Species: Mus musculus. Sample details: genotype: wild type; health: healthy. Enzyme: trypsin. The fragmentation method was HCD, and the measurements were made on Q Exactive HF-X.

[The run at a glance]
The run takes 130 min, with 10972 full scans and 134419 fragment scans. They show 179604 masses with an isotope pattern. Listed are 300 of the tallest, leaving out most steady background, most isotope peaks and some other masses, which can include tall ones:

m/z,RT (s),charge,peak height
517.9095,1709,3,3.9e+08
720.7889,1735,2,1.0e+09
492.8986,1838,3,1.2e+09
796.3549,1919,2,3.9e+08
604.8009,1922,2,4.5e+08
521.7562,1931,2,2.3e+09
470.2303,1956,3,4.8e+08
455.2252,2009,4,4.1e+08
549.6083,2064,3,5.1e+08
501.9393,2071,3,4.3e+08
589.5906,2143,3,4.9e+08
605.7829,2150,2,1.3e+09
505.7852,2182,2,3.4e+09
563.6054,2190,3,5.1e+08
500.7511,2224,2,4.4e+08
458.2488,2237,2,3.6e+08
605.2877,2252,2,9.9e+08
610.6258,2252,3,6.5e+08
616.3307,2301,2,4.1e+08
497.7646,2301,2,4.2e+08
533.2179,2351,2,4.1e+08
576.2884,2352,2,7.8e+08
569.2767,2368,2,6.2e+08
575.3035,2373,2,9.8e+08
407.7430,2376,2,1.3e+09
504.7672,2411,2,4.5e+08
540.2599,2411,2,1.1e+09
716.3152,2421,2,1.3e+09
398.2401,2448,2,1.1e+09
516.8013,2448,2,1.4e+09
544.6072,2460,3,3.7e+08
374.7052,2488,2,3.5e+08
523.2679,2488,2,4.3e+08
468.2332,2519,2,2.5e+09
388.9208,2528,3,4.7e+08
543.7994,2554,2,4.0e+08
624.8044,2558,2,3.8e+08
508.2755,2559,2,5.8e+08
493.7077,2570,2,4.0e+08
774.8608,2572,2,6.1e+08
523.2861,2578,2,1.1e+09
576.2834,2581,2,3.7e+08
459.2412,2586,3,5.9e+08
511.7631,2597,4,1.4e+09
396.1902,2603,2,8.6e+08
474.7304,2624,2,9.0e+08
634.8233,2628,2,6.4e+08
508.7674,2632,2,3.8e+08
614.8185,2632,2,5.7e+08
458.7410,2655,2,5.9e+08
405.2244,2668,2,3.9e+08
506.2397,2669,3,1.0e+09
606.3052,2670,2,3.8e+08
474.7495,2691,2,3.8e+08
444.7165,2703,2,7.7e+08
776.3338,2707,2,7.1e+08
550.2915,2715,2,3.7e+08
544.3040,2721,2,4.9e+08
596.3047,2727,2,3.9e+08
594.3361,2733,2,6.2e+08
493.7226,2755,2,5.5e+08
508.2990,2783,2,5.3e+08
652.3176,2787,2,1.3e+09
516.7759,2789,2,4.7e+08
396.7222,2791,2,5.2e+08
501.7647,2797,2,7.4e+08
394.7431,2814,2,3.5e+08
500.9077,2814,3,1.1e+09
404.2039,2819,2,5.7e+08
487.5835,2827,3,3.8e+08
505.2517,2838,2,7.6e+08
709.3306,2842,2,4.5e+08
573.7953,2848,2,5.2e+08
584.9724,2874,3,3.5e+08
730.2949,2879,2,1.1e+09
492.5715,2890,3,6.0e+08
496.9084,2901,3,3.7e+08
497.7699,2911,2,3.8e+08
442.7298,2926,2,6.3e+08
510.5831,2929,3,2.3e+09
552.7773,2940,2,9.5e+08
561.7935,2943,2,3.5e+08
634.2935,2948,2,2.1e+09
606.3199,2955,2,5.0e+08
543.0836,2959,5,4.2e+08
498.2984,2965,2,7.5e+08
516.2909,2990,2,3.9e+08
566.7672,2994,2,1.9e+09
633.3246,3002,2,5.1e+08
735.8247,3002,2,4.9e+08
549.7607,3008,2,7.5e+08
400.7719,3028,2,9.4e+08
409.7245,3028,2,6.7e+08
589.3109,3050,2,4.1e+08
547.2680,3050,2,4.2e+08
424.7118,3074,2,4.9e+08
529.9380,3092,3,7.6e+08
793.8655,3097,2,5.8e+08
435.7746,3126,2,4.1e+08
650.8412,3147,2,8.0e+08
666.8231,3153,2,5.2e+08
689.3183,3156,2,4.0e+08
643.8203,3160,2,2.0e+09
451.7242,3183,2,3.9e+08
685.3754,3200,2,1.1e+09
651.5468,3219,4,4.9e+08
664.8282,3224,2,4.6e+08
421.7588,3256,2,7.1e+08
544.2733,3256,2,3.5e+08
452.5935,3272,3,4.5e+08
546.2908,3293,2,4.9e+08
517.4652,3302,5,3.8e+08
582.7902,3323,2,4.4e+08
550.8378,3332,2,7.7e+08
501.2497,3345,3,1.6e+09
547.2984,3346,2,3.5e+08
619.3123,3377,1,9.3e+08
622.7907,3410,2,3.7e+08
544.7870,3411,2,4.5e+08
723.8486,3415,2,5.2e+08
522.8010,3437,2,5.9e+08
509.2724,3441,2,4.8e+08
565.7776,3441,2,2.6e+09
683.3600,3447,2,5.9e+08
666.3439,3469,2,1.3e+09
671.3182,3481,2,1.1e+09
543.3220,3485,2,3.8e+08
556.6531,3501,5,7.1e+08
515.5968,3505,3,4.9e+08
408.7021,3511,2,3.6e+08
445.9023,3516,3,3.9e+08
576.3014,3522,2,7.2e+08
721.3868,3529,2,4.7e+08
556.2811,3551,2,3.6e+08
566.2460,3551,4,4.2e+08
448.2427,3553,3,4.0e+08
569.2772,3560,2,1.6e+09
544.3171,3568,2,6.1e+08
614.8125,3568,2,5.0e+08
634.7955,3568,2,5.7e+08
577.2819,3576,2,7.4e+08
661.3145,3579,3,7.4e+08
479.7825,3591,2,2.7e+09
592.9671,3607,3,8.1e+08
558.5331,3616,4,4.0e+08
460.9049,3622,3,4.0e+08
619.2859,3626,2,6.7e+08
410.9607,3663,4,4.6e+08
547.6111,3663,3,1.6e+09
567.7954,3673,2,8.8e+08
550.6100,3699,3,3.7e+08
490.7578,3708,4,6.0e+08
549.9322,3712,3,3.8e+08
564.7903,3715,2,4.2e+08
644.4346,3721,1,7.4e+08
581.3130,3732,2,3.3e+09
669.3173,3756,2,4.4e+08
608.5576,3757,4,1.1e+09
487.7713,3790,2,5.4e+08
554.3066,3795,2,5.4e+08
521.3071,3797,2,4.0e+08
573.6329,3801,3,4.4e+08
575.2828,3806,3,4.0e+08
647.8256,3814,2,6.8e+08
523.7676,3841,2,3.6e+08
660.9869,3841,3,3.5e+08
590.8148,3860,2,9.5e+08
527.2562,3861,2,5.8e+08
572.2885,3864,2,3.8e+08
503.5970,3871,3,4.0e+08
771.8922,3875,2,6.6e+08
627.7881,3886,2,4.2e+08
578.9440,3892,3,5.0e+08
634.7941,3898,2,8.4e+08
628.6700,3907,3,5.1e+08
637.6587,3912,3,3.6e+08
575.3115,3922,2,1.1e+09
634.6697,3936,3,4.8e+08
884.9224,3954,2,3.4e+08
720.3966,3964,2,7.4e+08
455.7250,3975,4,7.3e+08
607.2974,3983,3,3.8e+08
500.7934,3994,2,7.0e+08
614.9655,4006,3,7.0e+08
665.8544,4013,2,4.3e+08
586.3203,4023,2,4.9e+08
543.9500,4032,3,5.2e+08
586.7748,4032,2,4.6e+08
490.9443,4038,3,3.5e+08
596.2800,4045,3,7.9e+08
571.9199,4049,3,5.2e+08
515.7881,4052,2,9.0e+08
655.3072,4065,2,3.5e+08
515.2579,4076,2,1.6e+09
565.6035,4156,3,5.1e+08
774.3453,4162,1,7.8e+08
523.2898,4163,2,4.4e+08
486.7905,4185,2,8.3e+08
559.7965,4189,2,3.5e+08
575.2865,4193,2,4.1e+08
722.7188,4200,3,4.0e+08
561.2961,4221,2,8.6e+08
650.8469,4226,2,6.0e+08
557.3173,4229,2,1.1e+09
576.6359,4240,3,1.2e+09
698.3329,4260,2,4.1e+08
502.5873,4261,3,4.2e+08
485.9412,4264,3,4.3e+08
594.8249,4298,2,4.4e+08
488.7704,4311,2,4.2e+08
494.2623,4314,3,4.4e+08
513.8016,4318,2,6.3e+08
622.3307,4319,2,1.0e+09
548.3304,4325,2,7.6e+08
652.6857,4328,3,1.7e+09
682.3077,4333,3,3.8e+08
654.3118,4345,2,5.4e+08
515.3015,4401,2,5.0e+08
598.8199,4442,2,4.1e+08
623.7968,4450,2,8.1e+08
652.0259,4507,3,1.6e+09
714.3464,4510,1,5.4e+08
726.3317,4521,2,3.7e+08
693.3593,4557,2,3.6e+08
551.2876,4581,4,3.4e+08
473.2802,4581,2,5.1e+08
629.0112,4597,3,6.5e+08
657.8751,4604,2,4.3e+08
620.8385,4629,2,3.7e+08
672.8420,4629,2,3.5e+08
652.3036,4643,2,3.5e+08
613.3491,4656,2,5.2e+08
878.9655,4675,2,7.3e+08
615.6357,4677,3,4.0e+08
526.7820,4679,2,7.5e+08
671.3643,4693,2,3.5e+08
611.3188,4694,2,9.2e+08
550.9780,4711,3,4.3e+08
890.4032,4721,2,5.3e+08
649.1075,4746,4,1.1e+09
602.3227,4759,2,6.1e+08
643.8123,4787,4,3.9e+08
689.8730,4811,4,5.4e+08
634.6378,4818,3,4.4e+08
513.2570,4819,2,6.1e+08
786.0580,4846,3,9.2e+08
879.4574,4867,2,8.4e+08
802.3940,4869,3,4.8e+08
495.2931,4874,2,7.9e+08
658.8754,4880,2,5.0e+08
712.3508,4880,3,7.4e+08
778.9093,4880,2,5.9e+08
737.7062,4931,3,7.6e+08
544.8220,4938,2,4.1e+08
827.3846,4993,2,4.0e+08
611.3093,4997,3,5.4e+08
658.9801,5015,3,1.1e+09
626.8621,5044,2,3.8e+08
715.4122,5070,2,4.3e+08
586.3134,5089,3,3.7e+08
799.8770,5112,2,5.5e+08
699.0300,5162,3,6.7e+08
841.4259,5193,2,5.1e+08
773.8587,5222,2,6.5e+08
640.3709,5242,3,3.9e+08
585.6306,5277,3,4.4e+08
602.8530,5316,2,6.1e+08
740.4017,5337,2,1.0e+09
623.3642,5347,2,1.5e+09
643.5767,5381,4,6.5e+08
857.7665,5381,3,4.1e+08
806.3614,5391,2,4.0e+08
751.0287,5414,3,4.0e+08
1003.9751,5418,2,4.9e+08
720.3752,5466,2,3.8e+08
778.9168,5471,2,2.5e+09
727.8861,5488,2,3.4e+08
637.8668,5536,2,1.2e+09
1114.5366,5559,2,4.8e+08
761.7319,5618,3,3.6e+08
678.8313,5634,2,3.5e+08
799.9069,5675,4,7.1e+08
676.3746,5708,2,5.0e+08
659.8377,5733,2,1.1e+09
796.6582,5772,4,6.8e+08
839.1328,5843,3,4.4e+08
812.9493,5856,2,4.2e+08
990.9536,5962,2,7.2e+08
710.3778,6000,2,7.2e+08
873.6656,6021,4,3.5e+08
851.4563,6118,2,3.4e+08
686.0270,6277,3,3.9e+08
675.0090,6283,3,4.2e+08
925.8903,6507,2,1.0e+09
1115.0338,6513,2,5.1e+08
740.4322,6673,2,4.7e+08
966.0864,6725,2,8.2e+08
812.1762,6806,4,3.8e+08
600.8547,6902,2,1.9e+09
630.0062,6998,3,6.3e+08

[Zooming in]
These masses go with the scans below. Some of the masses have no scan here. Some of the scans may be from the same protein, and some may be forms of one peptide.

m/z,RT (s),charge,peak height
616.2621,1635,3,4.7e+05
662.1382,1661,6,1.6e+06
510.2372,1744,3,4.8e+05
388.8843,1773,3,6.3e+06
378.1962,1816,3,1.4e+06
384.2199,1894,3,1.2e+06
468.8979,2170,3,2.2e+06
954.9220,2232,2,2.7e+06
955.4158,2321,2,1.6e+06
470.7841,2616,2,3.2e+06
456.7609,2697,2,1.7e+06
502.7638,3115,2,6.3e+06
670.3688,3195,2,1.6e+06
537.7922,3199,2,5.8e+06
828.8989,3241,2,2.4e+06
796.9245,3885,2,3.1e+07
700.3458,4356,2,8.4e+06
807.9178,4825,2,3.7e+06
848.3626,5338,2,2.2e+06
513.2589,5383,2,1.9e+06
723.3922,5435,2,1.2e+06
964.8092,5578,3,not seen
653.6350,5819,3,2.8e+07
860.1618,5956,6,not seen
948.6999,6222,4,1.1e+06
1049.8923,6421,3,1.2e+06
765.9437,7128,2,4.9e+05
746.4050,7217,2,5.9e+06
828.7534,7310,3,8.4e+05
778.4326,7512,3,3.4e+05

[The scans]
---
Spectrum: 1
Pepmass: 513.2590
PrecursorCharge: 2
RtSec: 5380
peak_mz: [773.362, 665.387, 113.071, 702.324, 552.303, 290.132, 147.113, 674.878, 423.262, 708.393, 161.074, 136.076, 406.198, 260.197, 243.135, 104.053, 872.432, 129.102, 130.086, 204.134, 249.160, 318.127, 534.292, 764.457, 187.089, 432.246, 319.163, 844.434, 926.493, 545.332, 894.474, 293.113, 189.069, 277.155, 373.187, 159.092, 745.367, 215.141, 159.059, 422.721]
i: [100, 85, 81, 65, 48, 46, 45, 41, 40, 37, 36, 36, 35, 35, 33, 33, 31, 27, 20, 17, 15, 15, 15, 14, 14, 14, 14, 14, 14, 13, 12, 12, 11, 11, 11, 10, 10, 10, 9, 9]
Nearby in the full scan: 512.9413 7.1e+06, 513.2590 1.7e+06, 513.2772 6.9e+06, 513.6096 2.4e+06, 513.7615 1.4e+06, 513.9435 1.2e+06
Peptide: MWYLLDGK (prob. 99%)
Source protein: Large ribosomal subunit protein uL13m (Mrpl13, Q9D1P0)
Peak identities: 104.053 [imm M]; 129.102 [y(1)-H2O]; 130.086 [y(1)-NH3]; 136.076 [imm Y]; 147.113 [y(1)]; 159.092 [imm W]; 204.134 [y(2)]; 290.132 [a(2)]; 318.127 [b(2)]; 319.163 [y(3)]; 432.246 [y(4)]; 545.332 [y(5)]; 708.393 [y(6)]; 894.474 [y(7)]
Another precursor seems to contribute: GMLREDAVLEYLK (3+), giving 189.069 [b(2)]; 260.197 [y(2)]; 423.262 [y(3)]; 552.303 [y(4)]; 665.387 [y(5)]; 702.324 [b(6)]; 764.457 [y(6)]; 773.362 [b(7)]; 872.432 [b(8)]

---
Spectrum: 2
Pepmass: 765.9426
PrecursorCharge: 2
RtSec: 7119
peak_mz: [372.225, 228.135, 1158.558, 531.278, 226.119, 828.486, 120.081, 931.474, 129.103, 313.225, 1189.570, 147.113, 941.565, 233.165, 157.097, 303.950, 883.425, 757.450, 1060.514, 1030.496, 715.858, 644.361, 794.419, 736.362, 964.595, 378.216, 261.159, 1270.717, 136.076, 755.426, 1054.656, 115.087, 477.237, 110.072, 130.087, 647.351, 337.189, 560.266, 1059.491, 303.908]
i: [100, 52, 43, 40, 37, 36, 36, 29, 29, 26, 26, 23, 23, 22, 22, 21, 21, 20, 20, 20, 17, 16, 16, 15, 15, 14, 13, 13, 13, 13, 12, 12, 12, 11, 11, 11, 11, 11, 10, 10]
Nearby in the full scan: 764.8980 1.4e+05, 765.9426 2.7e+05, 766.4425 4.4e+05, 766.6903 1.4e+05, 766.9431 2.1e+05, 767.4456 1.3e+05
Peptide: IFSELLALLPDTAK (prob. 99%)
Source protein: E3 ubiquitin-protein ligase ZNF598 (Znf598, Q80YR4)
Peak identities: 120.081 [imm F]; 129.103 [y(1)-H2O]; 130.087 [y(1)-NH3]; 147.113 [y(1)]; 233.165 [a(2)]; 261.159 [b(2)]; 477.237 [b(4)]; 531.278 [y(5)]; 644.361 [y(6)]; 757.450 [y(7)]; 828.486 [y(8)]; 941.565 [y(9)]; 1054.656 [y(10)]; 1270.717 [y(12)]

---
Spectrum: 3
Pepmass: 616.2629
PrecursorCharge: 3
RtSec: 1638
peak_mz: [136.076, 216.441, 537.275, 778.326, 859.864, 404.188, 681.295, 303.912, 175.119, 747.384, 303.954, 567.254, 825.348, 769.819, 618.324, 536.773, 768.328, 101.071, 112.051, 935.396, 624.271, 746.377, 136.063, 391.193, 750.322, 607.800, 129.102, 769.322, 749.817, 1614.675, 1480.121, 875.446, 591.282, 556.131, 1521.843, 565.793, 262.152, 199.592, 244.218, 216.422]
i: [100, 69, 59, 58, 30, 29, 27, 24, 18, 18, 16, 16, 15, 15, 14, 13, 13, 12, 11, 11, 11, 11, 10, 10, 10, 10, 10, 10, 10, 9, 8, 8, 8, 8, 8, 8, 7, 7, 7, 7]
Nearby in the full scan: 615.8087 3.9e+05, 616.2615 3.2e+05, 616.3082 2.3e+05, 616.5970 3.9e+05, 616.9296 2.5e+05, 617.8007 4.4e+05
Peptide: GAYGGDRGGSGSGSGGYGGDR (prob. 99%)
Source protein: TAF15 RNA polymerase II, TATA box binding protein (TBP)-associated factor (Taf15, Q8BQ46)
Peak identities: 101.071 [a(2)]; 136.076 [imm Y]; 175.119 [y(1)]; 404.188 [y(4)]; 567.254 [y(5)]; 624.271 [y(6)]; 681.295 [y(7)]; 749.817 [y(17)++]; 750.322 [y(8)-H2O]; 768.328 [y(8)]; 769.322 [y(18)-H2O++]; 769.819 [y(18)-NH3++]; 778.326 [y(18)++]; 825.348 [y(9)]; 859.864 [y(19)++]; 935.396 [b(11)]

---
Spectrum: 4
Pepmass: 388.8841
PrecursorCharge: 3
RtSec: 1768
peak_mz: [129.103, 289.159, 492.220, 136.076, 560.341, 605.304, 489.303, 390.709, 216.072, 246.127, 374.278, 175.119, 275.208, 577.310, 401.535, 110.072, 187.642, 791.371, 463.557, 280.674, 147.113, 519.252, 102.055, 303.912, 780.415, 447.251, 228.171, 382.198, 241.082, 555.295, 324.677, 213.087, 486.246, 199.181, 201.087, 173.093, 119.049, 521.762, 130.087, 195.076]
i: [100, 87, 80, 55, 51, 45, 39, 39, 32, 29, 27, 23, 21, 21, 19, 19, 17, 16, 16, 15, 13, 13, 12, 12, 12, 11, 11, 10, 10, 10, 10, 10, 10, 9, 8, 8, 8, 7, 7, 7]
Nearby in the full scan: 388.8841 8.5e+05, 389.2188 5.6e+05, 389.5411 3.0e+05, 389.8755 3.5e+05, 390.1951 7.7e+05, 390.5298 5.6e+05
Peptide: YRDGIADVKK (prob. 99%)
Source protein: Protein SGT1 homolog (Sugt1, Q9CX34)
Peak identities: 129.103 [y(1)-H2O]; 130.087 [y(1)-NH3]; 136.076 [imm Y]; 147.113 [y(1)]; 187.642 [y(3)++]; 228.171 [int(VK)]; 275.208 [y(2)]; 280.674 [y(5)++]; 374.278 [y(3)]; 489.303 [y(4)]; 492.220 [b(4)]; 560.341 [y(5)]; 577.310 [a(5)]; 605.304 [b(5)]; 791.371 [b(7)]

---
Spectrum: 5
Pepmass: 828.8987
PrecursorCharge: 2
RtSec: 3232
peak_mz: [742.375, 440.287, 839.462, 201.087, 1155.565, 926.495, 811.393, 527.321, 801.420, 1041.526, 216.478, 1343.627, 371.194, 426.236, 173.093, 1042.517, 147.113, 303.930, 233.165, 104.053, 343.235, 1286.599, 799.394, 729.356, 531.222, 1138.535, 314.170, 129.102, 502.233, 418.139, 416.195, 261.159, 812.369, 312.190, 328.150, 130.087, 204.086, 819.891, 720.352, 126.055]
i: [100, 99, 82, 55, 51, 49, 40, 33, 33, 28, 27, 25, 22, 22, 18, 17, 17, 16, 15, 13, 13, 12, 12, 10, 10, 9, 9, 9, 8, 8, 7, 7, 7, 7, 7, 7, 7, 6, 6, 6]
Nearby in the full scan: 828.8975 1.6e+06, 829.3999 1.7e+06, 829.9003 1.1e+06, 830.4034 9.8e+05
Peptide: AELGMNDSPSQSPPVK (prob. 99%)
Source protein: Acetyl-coenzyme A synthetase, cytoplasmic (Acss2, Q9QXG4)
Peak identities: 104.053 [imm M]; 129.102 [y(1)-H2O]; 130.087 [y(1)-NH3]; 147.113 [y(1)]; 173.093 [a(2)]; 201.087 [b(2)]; 314.170 [b(3)]; 343.235 [y(3)]; 371.194 [b(4)]; 416.195 [int(LGMN)]; 418.139 [int(GMND)]; 440.287 [y(4)]; 502.233 [b(5)]; 527.321 [y(5)]; 720.352 [y(14)-NH3++]; 819.891 [precursor-H2O++]; 839.462 [y(8)]; 926.495 [y(9)]; 1041.526 [y(10)]; 1138.535 [y(11)-NH3]; 1155.565 [y(11)]; 1286.599 [y(12)]; 1343.627 [y(13)]

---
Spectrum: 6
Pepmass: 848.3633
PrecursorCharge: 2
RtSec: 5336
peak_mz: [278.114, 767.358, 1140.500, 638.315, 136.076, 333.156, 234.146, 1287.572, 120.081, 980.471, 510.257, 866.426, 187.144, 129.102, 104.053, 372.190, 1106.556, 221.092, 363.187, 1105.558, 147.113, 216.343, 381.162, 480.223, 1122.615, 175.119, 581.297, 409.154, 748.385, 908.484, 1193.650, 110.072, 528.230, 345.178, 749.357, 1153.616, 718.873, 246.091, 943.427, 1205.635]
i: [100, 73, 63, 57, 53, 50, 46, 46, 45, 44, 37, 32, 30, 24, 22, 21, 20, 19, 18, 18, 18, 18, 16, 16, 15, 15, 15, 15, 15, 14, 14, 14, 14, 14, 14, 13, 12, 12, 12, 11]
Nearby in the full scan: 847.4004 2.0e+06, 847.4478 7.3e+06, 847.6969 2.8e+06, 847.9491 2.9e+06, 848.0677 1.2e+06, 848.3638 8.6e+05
Peptide: YGGMFC(+57.02)NVEGAFESK (prob. 99%)
Source protein: Dihydropyrimidinase-like 3 (Dpysl3, E9PWE8)
Peak identities: 104.053 [imm M]; 120.081 [imm F]; 129.102 [y(1)-H2O]; 136.076 [imm Y]; 147.113 [y(1)]; 221.092 [b(2)]; 234.146 [y(2)]; 246.091 [int(GGM)]; 278.114 [b(3)]; 345.178 [y(3)-H2O]; 363.187 [y(3)]; 381.162 [a(4)]; 409.154 [b(4)]; 510.257 [y(4)]; 581.297 [y(5)]; 638.315 [y(6)]; 767.358 [y(7)]; 866.426 [y(8)]; 980.471 [y(9)]; 1140.500 [y(10)]; 1287.572 [y(11)]

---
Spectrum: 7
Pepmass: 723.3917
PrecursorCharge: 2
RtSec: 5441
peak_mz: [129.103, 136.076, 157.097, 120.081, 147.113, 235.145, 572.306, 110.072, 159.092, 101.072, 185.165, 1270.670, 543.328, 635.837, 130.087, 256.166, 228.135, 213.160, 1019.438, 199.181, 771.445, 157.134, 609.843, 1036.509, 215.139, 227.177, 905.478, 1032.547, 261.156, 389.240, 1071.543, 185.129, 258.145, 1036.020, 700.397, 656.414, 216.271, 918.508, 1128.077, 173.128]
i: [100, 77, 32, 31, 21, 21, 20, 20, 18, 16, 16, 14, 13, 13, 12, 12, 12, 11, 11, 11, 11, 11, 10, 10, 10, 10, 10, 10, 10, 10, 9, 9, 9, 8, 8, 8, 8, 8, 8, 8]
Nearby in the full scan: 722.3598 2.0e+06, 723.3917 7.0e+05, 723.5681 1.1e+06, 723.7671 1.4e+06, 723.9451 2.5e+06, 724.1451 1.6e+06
Peptide: ALGTANFDLPASLR (prob. 99%)
Source protein: Arginine/serine-rich protein 1 (Rsrp1, Q3UC65)
Peak identities: 120.081 [imm F]; 157.134 [a(2)]; 185.129 [b(2)]; 543.328 [y(5)]; 656.414 [y(6)]; 771.445 [y(7)]; 918.508 [y(8)]; 1032.547 [y(9)]; 1071.543 [b(11)]

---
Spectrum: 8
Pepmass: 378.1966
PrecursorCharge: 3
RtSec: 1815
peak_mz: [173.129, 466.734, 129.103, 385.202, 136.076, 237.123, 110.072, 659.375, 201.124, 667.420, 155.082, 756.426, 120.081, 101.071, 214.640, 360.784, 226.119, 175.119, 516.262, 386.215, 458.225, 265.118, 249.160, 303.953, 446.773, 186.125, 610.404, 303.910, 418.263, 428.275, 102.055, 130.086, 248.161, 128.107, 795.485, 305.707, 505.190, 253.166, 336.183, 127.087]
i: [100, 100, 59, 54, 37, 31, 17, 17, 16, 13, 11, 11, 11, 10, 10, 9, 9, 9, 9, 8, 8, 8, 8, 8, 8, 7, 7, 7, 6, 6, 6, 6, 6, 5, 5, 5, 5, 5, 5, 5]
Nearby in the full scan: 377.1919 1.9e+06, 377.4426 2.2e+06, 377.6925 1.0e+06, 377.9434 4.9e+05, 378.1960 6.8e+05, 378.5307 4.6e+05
Peptide: TVYPEDRPR (prob. 99%)
Source protein: Arginine/serine-rich protein 1 (Rsrp1, Q3UC65)
Peak identities: 102.055 [imm E]; 136.076 [imm Y]; 173.129 [a(2)]; 175.119 [y(1)]; 201.124 [b(2)]; 214.640 [y(3)++]; 385.202 [y(6)++]; 428.275 [y(3)]; 466.734 [y(7)++]; 505.190 [int(YPED)]; 516.262 [y(8)++]

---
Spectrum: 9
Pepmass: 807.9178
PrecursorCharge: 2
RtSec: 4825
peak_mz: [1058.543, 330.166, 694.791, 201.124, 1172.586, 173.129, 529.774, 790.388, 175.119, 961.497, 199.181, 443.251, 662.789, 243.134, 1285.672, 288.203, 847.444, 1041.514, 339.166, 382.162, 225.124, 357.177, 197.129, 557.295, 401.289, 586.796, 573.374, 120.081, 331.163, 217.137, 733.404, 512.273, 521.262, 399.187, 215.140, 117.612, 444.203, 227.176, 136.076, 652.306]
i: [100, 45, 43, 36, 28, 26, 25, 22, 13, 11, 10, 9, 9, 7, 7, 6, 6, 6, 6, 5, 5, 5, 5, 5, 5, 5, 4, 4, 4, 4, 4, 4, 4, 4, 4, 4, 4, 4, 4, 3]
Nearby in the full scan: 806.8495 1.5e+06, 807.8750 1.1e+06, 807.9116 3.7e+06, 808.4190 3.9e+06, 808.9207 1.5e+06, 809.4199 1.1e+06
Peptide: SLELNPNNC(+57.02)TALLR (prob. 99%)
Source protein: Protein SGT1 homolog (Sugt1, Q9CX34)
Peak identities: 173.129 [a(2)]; 175.119 [y(1)]; 199.181 [int(LL-CO)]; 201.124 [b(2)]; 215.140 [int(LE-CO)]; 225.124 [int(LE-H2O)]; 227.176 [int(LL)]; 243.134 [int(LE)]; 288.203 [y(2)]; 330.166 [b(3)]; 339.166 [int(ELN-H2O)]; 357.177 [int(ELN)]; 401.289 [y(3)]; 443.251 [b(4)]; 521.262 [y(9)-NH3++]; 529.774 [y(9)++]; 557.295 [b(5)]; 573.374 [y(5)]; 586.796 [y(10)++]; 733.404 [y(6)]; 847.444 [y(7)]; 961.497 [y(8)]; 1041.514 [y(9)-NH3]; 1058.543 [y(9)]; 1172.586 [y(10)]; 1285.672 [y(11)]

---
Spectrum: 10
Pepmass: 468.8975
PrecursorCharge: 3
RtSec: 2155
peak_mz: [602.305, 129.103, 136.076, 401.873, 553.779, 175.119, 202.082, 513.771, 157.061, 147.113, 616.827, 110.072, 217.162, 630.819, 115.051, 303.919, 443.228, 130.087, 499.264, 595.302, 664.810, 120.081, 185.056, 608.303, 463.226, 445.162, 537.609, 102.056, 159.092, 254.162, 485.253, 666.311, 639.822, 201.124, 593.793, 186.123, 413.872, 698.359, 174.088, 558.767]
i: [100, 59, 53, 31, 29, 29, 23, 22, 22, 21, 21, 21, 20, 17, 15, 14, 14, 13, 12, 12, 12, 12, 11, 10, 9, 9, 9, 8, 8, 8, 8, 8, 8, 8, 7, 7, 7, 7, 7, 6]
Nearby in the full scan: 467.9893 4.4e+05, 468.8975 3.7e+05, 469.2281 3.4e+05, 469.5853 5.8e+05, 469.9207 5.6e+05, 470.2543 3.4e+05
Peptide: SNPHRDFYNVR (prob. 99%)
Source protein: AMP deaminase 3 (Ampd3, O08739)
Peak identities: 110.072 [imm H]; 120.081 [imm F]; 136.076 [imm Y]; 174.088 [a(2)]; 175.119 [y(1)]; 185.056 [b(2)-NH3]; 202.082 [b(2)]; 401.873 [y(9)+++]; 463.226 [precursor-NH3+++]; 485.253 [y(7)++]; 553.779 [y(8)++]; 593.793 [y(9)-NH3++]; 602.305 [y(9)++]; 698.359 [y(5)]

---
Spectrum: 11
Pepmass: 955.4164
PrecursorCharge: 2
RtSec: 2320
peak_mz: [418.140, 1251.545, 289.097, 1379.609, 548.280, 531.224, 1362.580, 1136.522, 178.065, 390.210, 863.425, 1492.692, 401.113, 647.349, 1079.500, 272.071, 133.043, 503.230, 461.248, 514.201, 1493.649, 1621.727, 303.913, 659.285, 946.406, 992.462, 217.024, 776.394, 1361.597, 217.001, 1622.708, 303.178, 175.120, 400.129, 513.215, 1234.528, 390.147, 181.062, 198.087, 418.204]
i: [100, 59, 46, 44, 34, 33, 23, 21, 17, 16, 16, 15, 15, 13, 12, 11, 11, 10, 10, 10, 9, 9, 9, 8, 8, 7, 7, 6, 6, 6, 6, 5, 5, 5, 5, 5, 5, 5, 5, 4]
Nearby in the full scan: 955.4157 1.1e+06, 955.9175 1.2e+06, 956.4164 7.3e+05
Peptide: C(+57.02)QEIQN(+0.98)GSESEVSASQR (prob. 99%)
Source protein: Protein SGT1 homolog (Sugt1, Q9CX34)
Peak identities: 133.043 [a(1)]; 175.120 [y(1)]; 272.071 [b(2)-NH3]; 289.097 [b(2)]; 303.178 [y(2)]; 390.147 [a(3)]; 390.210 [y(3)]; 400.129 [b(3)-H2O]; 401.113 [b(3)-NH3]; 418.140 [b(3)]; 461.248 [y(4)]; 503.230 [a(4)]; 513.215 [b(4)-H2O]; 514.201 [b(4)-NH3]; 531.224 [b(4)]; 548.280 [y(5)]; 647.349 [y(6)]; 659.285 [b(5)]; 776.394 [y(7)]; 863.425 [y(8)]; 946.406 [precursor-H2O++]; 992.462 [y(9)]; 1079.500 [y(10)]; 1136.522 [y(11)]; 1234.528 [y(12)-NH3]; 1251.545 [y(12)]; 1361.597 [y(13)-H2O]; 1362.580 [y(13)-NH3]; 1379.609 [y(13)]; 1492.692 [y(14)]; 1621.727 [y(15)]

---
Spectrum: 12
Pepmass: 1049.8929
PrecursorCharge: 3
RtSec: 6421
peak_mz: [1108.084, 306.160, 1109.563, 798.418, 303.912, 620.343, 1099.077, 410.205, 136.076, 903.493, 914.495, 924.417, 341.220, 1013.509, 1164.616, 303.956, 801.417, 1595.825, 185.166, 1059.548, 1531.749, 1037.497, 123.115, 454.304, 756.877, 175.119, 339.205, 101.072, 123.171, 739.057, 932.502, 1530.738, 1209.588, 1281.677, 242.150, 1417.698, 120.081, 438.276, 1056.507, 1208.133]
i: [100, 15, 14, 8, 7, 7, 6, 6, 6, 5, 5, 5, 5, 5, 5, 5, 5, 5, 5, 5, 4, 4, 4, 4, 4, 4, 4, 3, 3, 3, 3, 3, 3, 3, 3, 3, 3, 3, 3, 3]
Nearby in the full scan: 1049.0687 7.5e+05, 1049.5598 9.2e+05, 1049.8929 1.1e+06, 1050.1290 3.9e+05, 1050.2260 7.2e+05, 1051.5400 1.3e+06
Peptide: no reliable match

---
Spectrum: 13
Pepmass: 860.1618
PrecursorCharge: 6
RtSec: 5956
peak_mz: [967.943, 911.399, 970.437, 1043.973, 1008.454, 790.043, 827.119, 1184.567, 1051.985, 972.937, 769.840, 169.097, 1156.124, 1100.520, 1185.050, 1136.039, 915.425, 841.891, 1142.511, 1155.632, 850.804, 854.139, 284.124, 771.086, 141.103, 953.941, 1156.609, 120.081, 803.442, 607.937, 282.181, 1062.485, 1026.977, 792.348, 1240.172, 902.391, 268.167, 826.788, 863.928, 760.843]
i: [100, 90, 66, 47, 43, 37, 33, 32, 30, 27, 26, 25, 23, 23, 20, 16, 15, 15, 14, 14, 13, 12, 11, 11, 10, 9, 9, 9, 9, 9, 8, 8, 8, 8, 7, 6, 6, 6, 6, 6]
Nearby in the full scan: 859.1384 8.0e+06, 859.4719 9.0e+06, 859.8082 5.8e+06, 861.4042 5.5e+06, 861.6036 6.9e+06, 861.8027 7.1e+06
Peptide: unidentified

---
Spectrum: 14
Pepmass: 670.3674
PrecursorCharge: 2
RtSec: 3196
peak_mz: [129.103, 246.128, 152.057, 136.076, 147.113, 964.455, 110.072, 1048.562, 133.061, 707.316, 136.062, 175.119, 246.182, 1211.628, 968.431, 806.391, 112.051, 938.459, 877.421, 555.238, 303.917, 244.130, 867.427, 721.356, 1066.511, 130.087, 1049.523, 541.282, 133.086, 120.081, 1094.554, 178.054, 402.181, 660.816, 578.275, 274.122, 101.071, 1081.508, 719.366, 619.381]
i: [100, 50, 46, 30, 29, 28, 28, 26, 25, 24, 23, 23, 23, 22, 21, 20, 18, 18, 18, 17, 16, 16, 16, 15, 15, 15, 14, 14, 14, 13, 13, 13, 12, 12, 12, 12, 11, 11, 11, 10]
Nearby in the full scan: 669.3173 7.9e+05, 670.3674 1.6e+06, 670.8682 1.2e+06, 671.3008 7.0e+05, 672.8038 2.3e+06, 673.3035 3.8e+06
Peptide: KYESVNPYIVK (prob. 99%)
Source protein: Armadillo-like helical domain-containing protein 3 (Armh3, Q6PD19)
Peak identities: 129.103 [y(1)-H2O]; 130.087 [y(1)-NH3]; 136.076 [imm Y]; 147.113 [y(1)]; 246.182 [y(2)]; 619.381 [y(5)]; 721.356 [b(6)]; 964.455 [b(8)-NH3]; 1048.562 [y(9)]; 1094.554 [b(9)]; 1211.628 [y(10)]
Another precursor seems to contribute: AATMSAVEAATC(+57.02)R (2+), giving 175.119 [y(1)]; 244.130 [b(3)]; 578.275 [y(5)]; 707.316 [y(6)]; 877.421 [y(8)]

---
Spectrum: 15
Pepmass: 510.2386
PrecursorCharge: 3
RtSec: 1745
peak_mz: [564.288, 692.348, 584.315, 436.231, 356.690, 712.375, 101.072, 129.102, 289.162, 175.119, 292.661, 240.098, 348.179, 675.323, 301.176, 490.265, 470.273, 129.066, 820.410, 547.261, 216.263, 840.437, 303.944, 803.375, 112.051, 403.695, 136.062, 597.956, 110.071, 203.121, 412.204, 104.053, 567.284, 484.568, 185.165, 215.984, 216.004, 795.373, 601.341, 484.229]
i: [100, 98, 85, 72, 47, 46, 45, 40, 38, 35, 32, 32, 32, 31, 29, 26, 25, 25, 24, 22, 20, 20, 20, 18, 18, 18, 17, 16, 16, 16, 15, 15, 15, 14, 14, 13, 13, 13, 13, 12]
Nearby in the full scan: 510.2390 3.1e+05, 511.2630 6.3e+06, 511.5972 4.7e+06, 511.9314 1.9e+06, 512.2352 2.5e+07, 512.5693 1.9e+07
Peptide: VLHHC(+57.02)SSSMDVTR (prob. 90%)
Source protein: Dedicator of cytokinesis protein 8 (Dock8, Q8C147)
Peak identities: 104.053 [imm M]; 110.071 [imm H]; 175.119 [y(1)]; 185.165 [a(2)]; 490.265 [y(4)]; 795.373 [y(7)]; 803.375 [b(7)-H2O]

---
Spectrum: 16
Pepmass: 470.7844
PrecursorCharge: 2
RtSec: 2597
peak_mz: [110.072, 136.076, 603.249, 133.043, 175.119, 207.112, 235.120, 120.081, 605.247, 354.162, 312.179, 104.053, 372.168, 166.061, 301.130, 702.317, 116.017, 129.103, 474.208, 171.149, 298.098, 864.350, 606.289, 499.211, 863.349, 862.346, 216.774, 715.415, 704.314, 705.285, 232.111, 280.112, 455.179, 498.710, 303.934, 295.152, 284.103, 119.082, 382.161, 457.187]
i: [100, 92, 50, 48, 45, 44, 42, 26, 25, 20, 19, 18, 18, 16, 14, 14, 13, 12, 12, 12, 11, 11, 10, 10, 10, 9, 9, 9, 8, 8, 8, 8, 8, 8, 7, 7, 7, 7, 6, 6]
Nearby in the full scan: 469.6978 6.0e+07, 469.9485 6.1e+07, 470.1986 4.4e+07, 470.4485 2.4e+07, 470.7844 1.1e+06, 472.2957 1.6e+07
Peptide: unidentified

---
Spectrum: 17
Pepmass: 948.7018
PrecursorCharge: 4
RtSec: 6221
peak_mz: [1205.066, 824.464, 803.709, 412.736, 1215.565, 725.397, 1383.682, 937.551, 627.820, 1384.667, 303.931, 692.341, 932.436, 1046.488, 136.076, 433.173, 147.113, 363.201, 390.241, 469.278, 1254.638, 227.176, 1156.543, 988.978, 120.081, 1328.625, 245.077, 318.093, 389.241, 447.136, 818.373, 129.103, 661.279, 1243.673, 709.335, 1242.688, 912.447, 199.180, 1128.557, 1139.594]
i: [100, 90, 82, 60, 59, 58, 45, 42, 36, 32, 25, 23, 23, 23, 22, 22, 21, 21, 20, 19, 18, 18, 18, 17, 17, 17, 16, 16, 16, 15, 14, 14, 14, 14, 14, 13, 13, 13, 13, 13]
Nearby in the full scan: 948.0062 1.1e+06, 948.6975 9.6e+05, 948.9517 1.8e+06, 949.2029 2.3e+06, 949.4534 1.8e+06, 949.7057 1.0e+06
Peptide: PTRSPSVVISDDEPGYDLDLFC(+57.02)IPNHYAEDLEK (prob. 90%)
Source protein: Hypoxanthine-guanine phosphoribosyltransferase (Hprt1, P00493)
Peak identities: 120.081 [imm F]; 129.103 [y(1)-H2O]; 136.076 [imm Y]; 147.113 [y(1)]; 245.077 [int(DE)]; 318.093 [int(SDD)]; 363.201 [b(7)++]; 389.241 [y(3)]; 412.736 [b(8)++]; 433.173 [int(PGYD)]; 447.136 [int(SDDE)]; 469.278 [b(9)++]; 627.820 [b(12)++]; 692.341 [b(13)++]; 725.397 [b(7)]; 803.709 [y(20)+++]; 818.373 [y(13)++]; 824.464 [b(8)]; 932.436 [y(15)++]; 937.551 [b(9)]; 988.978 [y(16)++]; 1046.488 [y(17)++]; 1139.594 [b(11)]; 1156.543 [y(19)++]; 1205.066 [y(20)++]; 1215.565 [y(10)]; 1254.638 [b(12)]; 1383.682 [b(13)]

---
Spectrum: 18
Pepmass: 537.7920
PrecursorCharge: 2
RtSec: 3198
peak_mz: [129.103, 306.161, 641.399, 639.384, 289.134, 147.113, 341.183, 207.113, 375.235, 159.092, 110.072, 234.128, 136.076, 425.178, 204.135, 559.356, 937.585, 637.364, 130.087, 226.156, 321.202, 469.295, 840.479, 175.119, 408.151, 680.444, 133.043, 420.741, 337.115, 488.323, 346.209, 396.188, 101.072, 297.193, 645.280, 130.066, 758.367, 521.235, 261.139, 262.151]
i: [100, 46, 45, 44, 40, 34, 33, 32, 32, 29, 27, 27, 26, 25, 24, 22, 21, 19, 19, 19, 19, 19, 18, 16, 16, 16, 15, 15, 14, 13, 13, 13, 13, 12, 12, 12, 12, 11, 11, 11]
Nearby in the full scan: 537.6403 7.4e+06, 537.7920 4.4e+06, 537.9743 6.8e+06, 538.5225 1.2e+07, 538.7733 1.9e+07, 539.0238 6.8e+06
Peptide: AYC(+57.02)HILLGK (prob. 99%)
Source protein: Protein SGT1 homolog (Sugt1, Q9CX34)
Peak identities: 110.072 [imm H]; 129.103 [y(1)-H2O]; 130.087 [y(1)-NH3]; 133.043 [imm C(cam)]; 136.076 [imm Y]; 147.113 [y(1)]; 204.135 [y(2)]; 207.113 [a(2)]; 420.741 [y(7)++]; 645.280 [b(5)]; 680.444 [y(6)]; 758.367 [b(6)]; 840.479 [y(7)]

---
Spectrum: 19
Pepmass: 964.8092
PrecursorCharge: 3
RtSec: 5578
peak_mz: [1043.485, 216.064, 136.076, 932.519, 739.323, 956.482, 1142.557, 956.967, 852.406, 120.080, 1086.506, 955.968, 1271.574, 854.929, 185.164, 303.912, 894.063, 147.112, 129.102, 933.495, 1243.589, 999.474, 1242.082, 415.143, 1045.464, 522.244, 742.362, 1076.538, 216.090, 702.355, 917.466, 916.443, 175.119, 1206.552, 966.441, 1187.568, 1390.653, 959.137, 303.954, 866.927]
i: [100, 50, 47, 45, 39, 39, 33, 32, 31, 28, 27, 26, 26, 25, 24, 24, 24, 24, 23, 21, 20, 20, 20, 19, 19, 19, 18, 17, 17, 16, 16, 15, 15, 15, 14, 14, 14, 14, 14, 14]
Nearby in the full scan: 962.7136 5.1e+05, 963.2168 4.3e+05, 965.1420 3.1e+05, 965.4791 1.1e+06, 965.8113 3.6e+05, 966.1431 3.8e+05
Peptide: VLREEDSKDVMSLFTVPEDC(+57.02)PIGQK (prob. 90%)
Source protein: AMP deaminase 3 (Ampd3, O08739)
Peak identities: 120.080 [imm F]; 129.102 [y(1)-H2O]; 147.112 [y(1)]; 185.164 [a(2)]; 522.244 [y(9)++]; 702.355 [y(6)]; 742.362 [b(6)]; 852.406 [y(15)-H2O++]; 866.927 [b(15)-H2O++]; 916.443 [b(16)-H2O++]; 959.137 [precursor-NH3+++]; 1043.485 [y(9)]; 1142.557 [y(10)]; 1243.589 [y(11)]; 1390.653 [y(12)]

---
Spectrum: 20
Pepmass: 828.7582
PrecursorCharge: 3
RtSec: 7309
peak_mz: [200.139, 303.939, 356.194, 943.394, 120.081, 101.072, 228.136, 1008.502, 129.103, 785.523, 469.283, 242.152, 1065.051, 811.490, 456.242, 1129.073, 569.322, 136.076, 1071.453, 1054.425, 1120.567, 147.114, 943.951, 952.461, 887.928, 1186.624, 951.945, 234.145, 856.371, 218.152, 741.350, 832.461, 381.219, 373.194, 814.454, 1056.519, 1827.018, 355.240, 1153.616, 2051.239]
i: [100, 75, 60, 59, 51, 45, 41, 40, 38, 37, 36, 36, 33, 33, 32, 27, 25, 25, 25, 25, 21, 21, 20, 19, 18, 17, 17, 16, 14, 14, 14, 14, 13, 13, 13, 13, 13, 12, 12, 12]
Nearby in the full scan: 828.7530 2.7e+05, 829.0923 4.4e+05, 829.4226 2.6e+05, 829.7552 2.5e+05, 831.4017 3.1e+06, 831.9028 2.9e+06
Peptide: NLQLIQSIKDFLQSDEAC(+57.02)FSK (prob. 99%)
Source protein: E3 ubiquitin-protein ligase ZNF598 (Znf598, Q80YR4)
Peak identities: 101.072 [imm Q]; 120.081 [imm F]; 129.103 [y(1)-H2O]; 147.114 [y(1)]; 200.139 [a(2)]; 228.136 [b(2)]; 234.145 [y(2)]; 242.152 [int(LQ)]; 355.240 [int(LQL)]; 356.194 [b(3)]; 381.219 [y(3)]; 469.283 [b(4)]; 856.371 [y(7)]; 887.928 [y(15)++]; 943.394 [y(8)]; 951.945 [y(16)++]; 1008.502 [y(17)++]; 1054.425 [y(9)-NH3]; 1056.519 [y(18)-NH3++]; 1065.051 [y(18)++]; 1071.453 [y(9)]; 1120.567 [y(19)-NH3++]; 1129.073 [y(19)++]

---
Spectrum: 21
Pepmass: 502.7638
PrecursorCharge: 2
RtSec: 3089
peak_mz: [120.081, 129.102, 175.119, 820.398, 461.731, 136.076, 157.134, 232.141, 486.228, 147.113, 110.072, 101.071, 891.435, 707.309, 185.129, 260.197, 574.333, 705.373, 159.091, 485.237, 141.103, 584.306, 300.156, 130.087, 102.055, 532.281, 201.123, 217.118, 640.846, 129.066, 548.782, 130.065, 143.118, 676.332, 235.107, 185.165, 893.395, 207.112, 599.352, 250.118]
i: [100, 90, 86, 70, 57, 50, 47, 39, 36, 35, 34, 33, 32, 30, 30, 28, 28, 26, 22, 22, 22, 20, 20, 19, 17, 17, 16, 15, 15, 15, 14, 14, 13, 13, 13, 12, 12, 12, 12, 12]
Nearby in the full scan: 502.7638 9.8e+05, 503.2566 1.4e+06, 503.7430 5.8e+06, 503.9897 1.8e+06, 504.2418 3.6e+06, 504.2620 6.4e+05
Peptide: LADMNATIR (prob. 99%)
Source protein: Ferroportin (Slc40a1, Q9JHI9)
Peak identities: 157.134 [a(2)]; 175.119 [y(1)]; 185.129 [b(2)]; 300.156 [b(3)]; 574.333 [y(5)]; 705.373 [y(6)]; 820.398 [y(7)]; 891.435 [y(8)]

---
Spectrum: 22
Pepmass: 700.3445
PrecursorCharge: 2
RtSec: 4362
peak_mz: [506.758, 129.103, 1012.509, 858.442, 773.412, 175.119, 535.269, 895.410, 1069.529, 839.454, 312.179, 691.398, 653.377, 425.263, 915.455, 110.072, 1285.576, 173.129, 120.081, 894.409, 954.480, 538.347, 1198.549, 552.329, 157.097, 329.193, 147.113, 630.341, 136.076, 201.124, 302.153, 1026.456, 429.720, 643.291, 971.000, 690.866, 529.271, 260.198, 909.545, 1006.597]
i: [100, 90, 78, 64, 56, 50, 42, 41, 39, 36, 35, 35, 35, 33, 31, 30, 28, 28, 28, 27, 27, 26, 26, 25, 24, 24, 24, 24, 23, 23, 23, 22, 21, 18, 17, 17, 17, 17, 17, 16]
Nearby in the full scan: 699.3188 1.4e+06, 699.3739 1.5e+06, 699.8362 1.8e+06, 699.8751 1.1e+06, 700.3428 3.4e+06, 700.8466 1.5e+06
Peptide: GVSSGPGPMGLMGPR (prob. 99%)
Source protein: Collagen alpha-2(I) chain (Col1a2, Q01149)
Peak identities: 129.103 [a(2)]; 157.097 [b(2)]; 175.119 [y(1)]; 302.153 [int(MGL)]; 329.193 [y(3)]; 429.720 [y(8)++]; 506.758 [y(10)++]; 535.269 [y(11)++]; 630.341 [y(6)]; 858.442 [y(8)]; 915.455 [y(9)]; 1012.509 [y(10)]; 1069.529 [y(11)]

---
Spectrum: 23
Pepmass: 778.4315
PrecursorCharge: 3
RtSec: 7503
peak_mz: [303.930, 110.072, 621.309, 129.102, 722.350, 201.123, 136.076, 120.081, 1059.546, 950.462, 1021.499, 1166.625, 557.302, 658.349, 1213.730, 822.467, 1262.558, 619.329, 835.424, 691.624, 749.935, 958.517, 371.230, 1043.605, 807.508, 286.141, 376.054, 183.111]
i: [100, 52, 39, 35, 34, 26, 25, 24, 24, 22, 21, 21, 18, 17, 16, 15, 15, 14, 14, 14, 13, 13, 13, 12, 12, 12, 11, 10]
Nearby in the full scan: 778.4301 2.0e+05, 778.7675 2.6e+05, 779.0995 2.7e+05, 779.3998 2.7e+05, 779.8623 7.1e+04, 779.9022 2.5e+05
Peptide: LKLTPVDYLLGVADLTGELM(+15.99)R (prob. 90%)
Source protein: Translin-associated protein X (Tsnax, Q9QZE7)
Peak identities: 136.076 [imm Y]; 286.141 [int(VAD)]; 557.302 [y(5)-CH4SO]; 621.309 [y(5)]; 658.349 [y(6)-CH4SO]; 722.350 [y(6)]; 749.935 [b(14)++]; 835.424 [y(7)]; 950.462 [y(8)]; 1021.499 [y(9)]; 1043.605 [b(9)]; 1213.730 [b(11)]

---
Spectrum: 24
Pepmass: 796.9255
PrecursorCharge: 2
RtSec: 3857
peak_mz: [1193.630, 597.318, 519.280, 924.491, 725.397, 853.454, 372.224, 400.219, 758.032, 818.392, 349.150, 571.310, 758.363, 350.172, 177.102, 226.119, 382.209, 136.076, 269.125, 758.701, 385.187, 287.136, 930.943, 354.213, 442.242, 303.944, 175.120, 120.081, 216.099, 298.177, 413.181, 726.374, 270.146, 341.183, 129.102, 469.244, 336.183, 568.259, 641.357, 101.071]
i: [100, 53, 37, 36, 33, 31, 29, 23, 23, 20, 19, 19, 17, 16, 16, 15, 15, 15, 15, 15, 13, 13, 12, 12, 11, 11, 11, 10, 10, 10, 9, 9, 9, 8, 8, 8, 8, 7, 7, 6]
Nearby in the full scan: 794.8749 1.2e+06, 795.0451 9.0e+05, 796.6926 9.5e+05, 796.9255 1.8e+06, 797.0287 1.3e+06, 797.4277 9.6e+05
Peptide: GATGLP(+15.99)GVAGAP(+15.99)GLP(+15.99)GPR (prob. 35%)
Source protein: Collagen alpha-2(I) chain (Col1a2, Q01149), if the peptide is right
Peak identities: 101.071 [a(2)]; 175.120 [y(1)]; 269.125 [b(4)-H2O]; 270.146 [int(P(+15.99)GV)]; 287.136 [b(4)]; 341.183 [int(GLP(+15.99)G)]; 372.224 [a(5)]; 382.209 [b(5)-H2O]; 400.219 [b(5)]; 442.242 [y(4)]; 469.244 [int(P(+15.99)GVAGA)]; 597.318 [y(13)++]; 725.397 [y(7)]; 853.454 [y(9)]; 924.491 [y(10)]; 1193.630 [y(13)]

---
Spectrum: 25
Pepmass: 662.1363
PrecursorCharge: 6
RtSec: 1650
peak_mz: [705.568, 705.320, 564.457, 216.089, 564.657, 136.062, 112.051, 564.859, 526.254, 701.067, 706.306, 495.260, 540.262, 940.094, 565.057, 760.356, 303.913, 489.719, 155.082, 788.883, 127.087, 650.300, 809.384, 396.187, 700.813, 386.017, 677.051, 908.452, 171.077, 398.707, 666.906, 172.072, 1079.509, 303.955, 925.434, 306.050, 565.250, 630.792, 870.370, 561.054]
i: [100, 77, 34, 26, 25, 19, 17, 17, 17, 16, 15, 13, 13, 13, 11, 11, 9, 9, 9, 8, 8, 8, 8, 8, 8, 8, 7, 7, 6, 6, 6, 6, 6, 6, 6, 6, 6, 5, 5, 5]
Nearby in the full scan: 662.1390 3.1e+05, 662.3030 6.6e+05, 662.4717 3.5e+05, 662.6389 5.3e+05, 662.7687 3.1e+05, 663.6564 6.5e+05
Peptide: no confident match

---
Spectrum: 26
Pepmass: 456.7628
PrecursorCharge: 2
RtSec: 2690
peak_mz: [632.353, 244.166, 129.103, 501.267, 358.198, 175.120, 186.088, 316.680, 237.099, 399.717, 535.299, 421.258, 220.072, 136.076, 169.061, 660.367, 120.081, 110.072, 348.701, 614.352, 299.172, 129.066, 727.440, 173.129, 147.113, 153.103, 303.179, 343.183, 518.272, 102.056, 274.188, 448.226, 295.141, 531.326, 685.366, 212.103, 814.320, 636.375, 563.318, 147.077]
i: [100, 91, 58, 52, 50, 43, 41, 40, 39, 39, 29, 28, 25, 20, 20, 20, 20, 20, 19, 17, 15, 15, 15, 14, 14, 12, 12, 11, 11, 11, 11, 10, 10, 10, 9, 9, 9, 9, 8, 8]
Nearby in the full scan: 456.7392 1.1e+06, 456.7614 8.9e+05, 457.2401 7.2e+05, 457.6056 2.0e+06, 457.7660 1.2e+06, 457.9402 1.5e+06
Peptide: GQLLPQEK (prob. 99%)
Source protein: Immunoglobulin heavy constant mu (Ighm, P01872)
Peak identities: 102.056 [imm E]; 129.103 [y(1)-H2O]; 147.113 [y(1)]; 169.061 [b(2)-NH3]; 186.088 [b(2)]; 299.172 [b(3)]; 501.267 [y(4)]; 614.352 [y(5)]; 727.440 [y(6)]

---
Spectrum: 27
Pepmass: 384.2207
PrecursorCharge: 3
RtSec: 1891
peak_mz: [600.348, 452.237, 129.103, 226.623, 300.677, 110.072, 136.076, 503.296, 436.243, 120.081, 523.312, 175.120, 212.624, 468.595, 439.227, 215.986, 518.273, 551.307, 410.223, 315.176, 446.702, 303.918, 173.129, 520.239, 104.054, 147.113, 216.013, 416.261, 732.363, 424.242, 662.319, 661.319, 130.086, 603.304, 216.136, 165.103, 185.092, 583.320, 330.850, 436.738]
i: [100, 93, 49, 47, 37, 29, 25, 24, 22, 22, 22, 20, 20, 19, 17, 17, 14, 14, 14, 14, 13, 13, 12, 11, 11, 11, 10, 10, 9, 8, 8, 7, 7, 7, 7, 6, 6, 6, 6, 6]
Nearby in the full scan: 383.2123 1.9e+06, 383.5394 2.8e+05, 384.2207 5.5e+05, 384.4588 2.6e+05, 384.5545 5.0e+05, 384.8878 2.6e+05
Peptide: RSAHVPSLQR (prob. 99%)
Source protein: Acetyl-coenzyme A synthetase, cytoplasmic (Acss2, Q9QXG4)
Peak identities: 110.072 [imm H]; 175.120 [y(1)]; 185.092 [int(PS)]; 226.623 [b(4)++]; 300.677 [y(5)++]; 315.176 [b(3)]; 410.223 [y(7)-NH3++]; 416.261 [y(3)]; 424.242 [a(4)]; 452.237 [b(4)]; 503.296 [y(4)]; 523.312 [a(5)]; 551.307 [b(5)]; 583.320 [y(5)-NH3]; 600.348 [y(5)]

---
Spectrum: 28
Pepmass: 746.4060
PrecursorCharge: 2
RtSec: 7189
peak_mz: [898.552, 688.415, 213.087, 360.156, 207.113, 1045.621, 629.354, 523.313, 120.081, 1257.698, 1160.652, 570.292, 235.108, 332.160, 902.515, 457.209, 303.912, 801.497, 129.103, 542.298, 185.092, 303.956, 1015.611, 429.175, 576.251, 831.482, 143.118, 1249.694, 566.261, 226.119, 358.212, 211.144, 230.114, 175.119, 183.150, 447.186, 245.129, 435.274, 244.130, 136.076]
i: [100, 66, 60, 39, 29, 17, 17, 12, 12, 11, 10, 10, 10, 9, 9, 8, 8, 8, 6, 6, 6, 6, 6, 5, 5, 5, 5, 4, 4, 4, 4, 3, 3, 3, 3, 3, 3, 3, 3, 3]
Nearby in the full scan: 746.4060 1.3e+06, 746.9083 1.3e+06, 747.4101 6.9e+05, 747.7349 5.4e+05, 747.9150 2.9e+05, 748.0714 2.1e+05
Peptide: SFPDFPIPGVLFR (prob. 99%)
Source protein: Adenine phosphoribosyltransferase (Aprt, P08030)
Peak identities: 120.081 [imm F]; 175.119 [y(1)]; 183.150 [int(PI-CO)]; 185.092 [int(PD-CO)]; 207.113 [a(2)]; 211.144 [int(PI)]; 213.087 [int(PD)]; 235.108 [b(2)]; 245.129 [int(FP)]; 332.160 [b(3)]; 358.212 [int(FPI)]; 360.156 [int(FPD)]; 429.175 [b(4)-H2O]; 435.274 [y(3)]; 447.186 [b(4)]; 457.209 [int(PDFP)]; 523.313 [y(9)++]; 570.292 [int(PDFPI)]; 576.251 [b(5)-H2O]; 629.354 [y(11)++]; 688.415 [y(6)]; 801.497 [y(7)]; 898.552 [y(8)]; 1045.621 [y(9)]; 1160.652 [y(10)]; 1257.698 [y(11)]

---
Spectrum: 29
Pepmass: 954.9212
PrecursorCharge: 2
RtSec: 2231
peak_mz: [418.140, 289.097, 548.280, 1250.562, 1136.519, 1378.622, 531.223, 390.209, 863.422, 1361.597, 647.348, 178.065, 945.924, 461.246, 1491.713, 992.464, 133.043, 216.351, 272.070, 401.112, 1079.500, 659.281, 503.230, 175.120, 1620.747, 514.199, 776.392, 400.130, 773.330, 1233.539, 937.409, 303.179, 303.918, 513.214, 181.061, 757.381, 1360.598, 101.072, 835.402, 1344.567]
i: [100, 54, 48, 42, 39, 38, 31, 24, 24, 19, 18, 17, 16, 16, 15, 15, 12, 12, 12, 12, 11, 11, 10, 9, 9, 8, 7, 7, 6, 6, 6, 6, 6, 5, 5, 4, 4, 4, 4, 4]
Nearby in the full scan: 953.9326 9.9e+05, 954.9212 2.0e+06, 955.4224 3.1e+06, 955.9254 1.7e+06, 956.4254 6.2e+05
Relative to scan 11, this peptide measures about 0.99 Da lighter. Shared peaks include that scan's y(4), y(5), y(6), y(7), y(8), y(9), y(10) and y(11). Shifted by that mass: that scan's y(12) to 1250.562, y(13) to 1378.622, y(14) to 1491.713, y(15) to 1620.747.
Peptide: C(+57.02)QEIQNGSESEVSASQR (prob. 99%)
Source protein: Protein SGT1 homolog (Sugt1, Q9CX34)
Peak identities: 101.072 [imm Q]; 133.043 [a(1)]; 175.120 [y(1)]; 272.070 [b(2)-NH3]; 289.097 [b(2)]; 303.179 [y(2)]; 390.209 [y(3)]; 400.130 [b(3)-H2O]; 401.112 [b(3)-NH3]; 418.140 [b(3)]; 461.246 [y(4)]; 503.230 [a(4)]; 513.214 [b(4)-H2O]; 514.199 [b(4)-NH3]; 531.223 [b(4)]; 548.280 [y(5)]; 647.348 [y(6)]; 659.281 [b(5)]; 773.330 [b(6)]; 776.392 [y(7)]; 863.422 [y(8)]; 945.924 [precursor-H2O++]; 992.464 [y(9)]; 1079.500 [y(10)]; 1136.519 [y(11)]; 1233.539 [y(12)-NH3]; 1250.562 [y(12)]; 1361.597 [y(13)-NH3]; 1378.622 [y(13)]; 1491.713 [y(14)]; 1620.747 [y(15)]

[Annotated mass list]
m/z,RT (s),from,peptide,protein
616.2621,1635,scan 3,GAYGGDRGGSGSGSGGYGGDR,Taf15
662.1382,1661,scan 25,unknown,-
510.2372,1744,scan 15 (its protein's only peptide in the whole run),VLHHC(+57.02)SSSMDVTR,Dock8 (rests on one peptide)
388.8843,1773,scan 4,YRDGIADVKK,Sugt1
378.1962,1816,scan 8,TVYPEDRPR,Rsrp1
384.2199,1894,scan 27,RSAHVPSLQR,Acss2
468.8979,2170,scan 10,SNPHRDFYNVR,Ampd3
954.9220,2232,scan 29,C(+57.02)QEIQNGSESEVSASQR,Sugt1
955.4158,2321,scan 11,C(+57.02)QEIQN(+0.98)GSESEVSASQR,Sugt1
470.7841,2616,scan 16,unknown,-
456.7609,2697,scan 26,GQLLPQEK,Ighm
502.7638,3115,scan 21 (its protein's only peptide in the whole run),LADMNATIR,Slc40a1 (rests on one peptide)
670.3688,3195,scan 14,KYESVNPYIVK,Armh3
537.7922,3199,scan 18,AYC(+57.02)HILLGK,Sugt1
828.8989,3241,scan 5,AELGMNDSPSQSPPVK,Acss2
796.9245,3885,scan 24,GATGLP(+15.99)GVAGAP(+15.99)GLP(+15.99)GPR (only a guess),"Col1a2, if the peptide is right"
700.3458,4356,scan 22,GVSSGPGPMGLMGPR,Col1a2
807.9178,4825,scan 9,SLELNPNNC(+57.02)TALLR,Sugt1
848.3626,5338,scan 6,YGGMFC(+57.02)NVEGAFESK,Dpysl3
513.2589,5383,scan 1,MWYLLDGK,Mrpl13
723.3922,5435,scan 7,ALGTANFDLPASLR,Rsrp1
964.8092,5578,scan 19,VLREEDSKDVMSLFTVPEDC(+57.02)PIGQK,Ampd3
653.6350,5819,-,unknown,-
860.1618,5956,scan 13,unknown,-
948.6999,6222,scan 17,PTRSPSVVISDDEPGYDLDLFC(+57.02)IPNHYAEDLEK,Hprt1
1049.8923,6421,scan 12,unknown,-
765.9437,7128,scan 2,IFSELLALLPDTAK,Znf598
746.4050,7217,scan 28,SFPDFPIPGVLFR,Aprt
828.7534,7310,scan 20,NLQLIQSIKDFLQSDEAC(+57.02)FSK,Znf598
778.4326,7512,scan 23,LKLTPVDYLLGVADLTGELM(+15.99)R,Tsnax

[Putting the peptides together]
- Scans 2 and 20: 2 peptides of E3 ubiquitin-protein ligase ZNF598 (Znf598, Q80YR4). These scans cover residues 761-781 and 814-827 of its 908 residues.
- Scans 4, 9, 11, 18 and 29: 4 peptides of Protein SGT1 homolog (Sugt1, Q9CX34). These scans cover residues 52-84 and 122-138 of its 336 residues.
- Scans 5 and 27: 2 peptides of Acetyl-coenzyme A synthetase, cytoplasmic (Acss2, Q9QXG4). These scans cover residues 37-46 and 256-271 of its 701 residues.
- Scans 7 and 8: 2 peptides of Arginine/serine-rich protein 1 (Rsrp1, Q3UC65). These scans cover residues 155-163 and 201-214 of its 298 residues.
- Scans 10 and 19: 2 peptides of AMP deaminase 3 (Ampd3, O08739). These scans cover residues 28-52 and 301-311 of its 766 residues.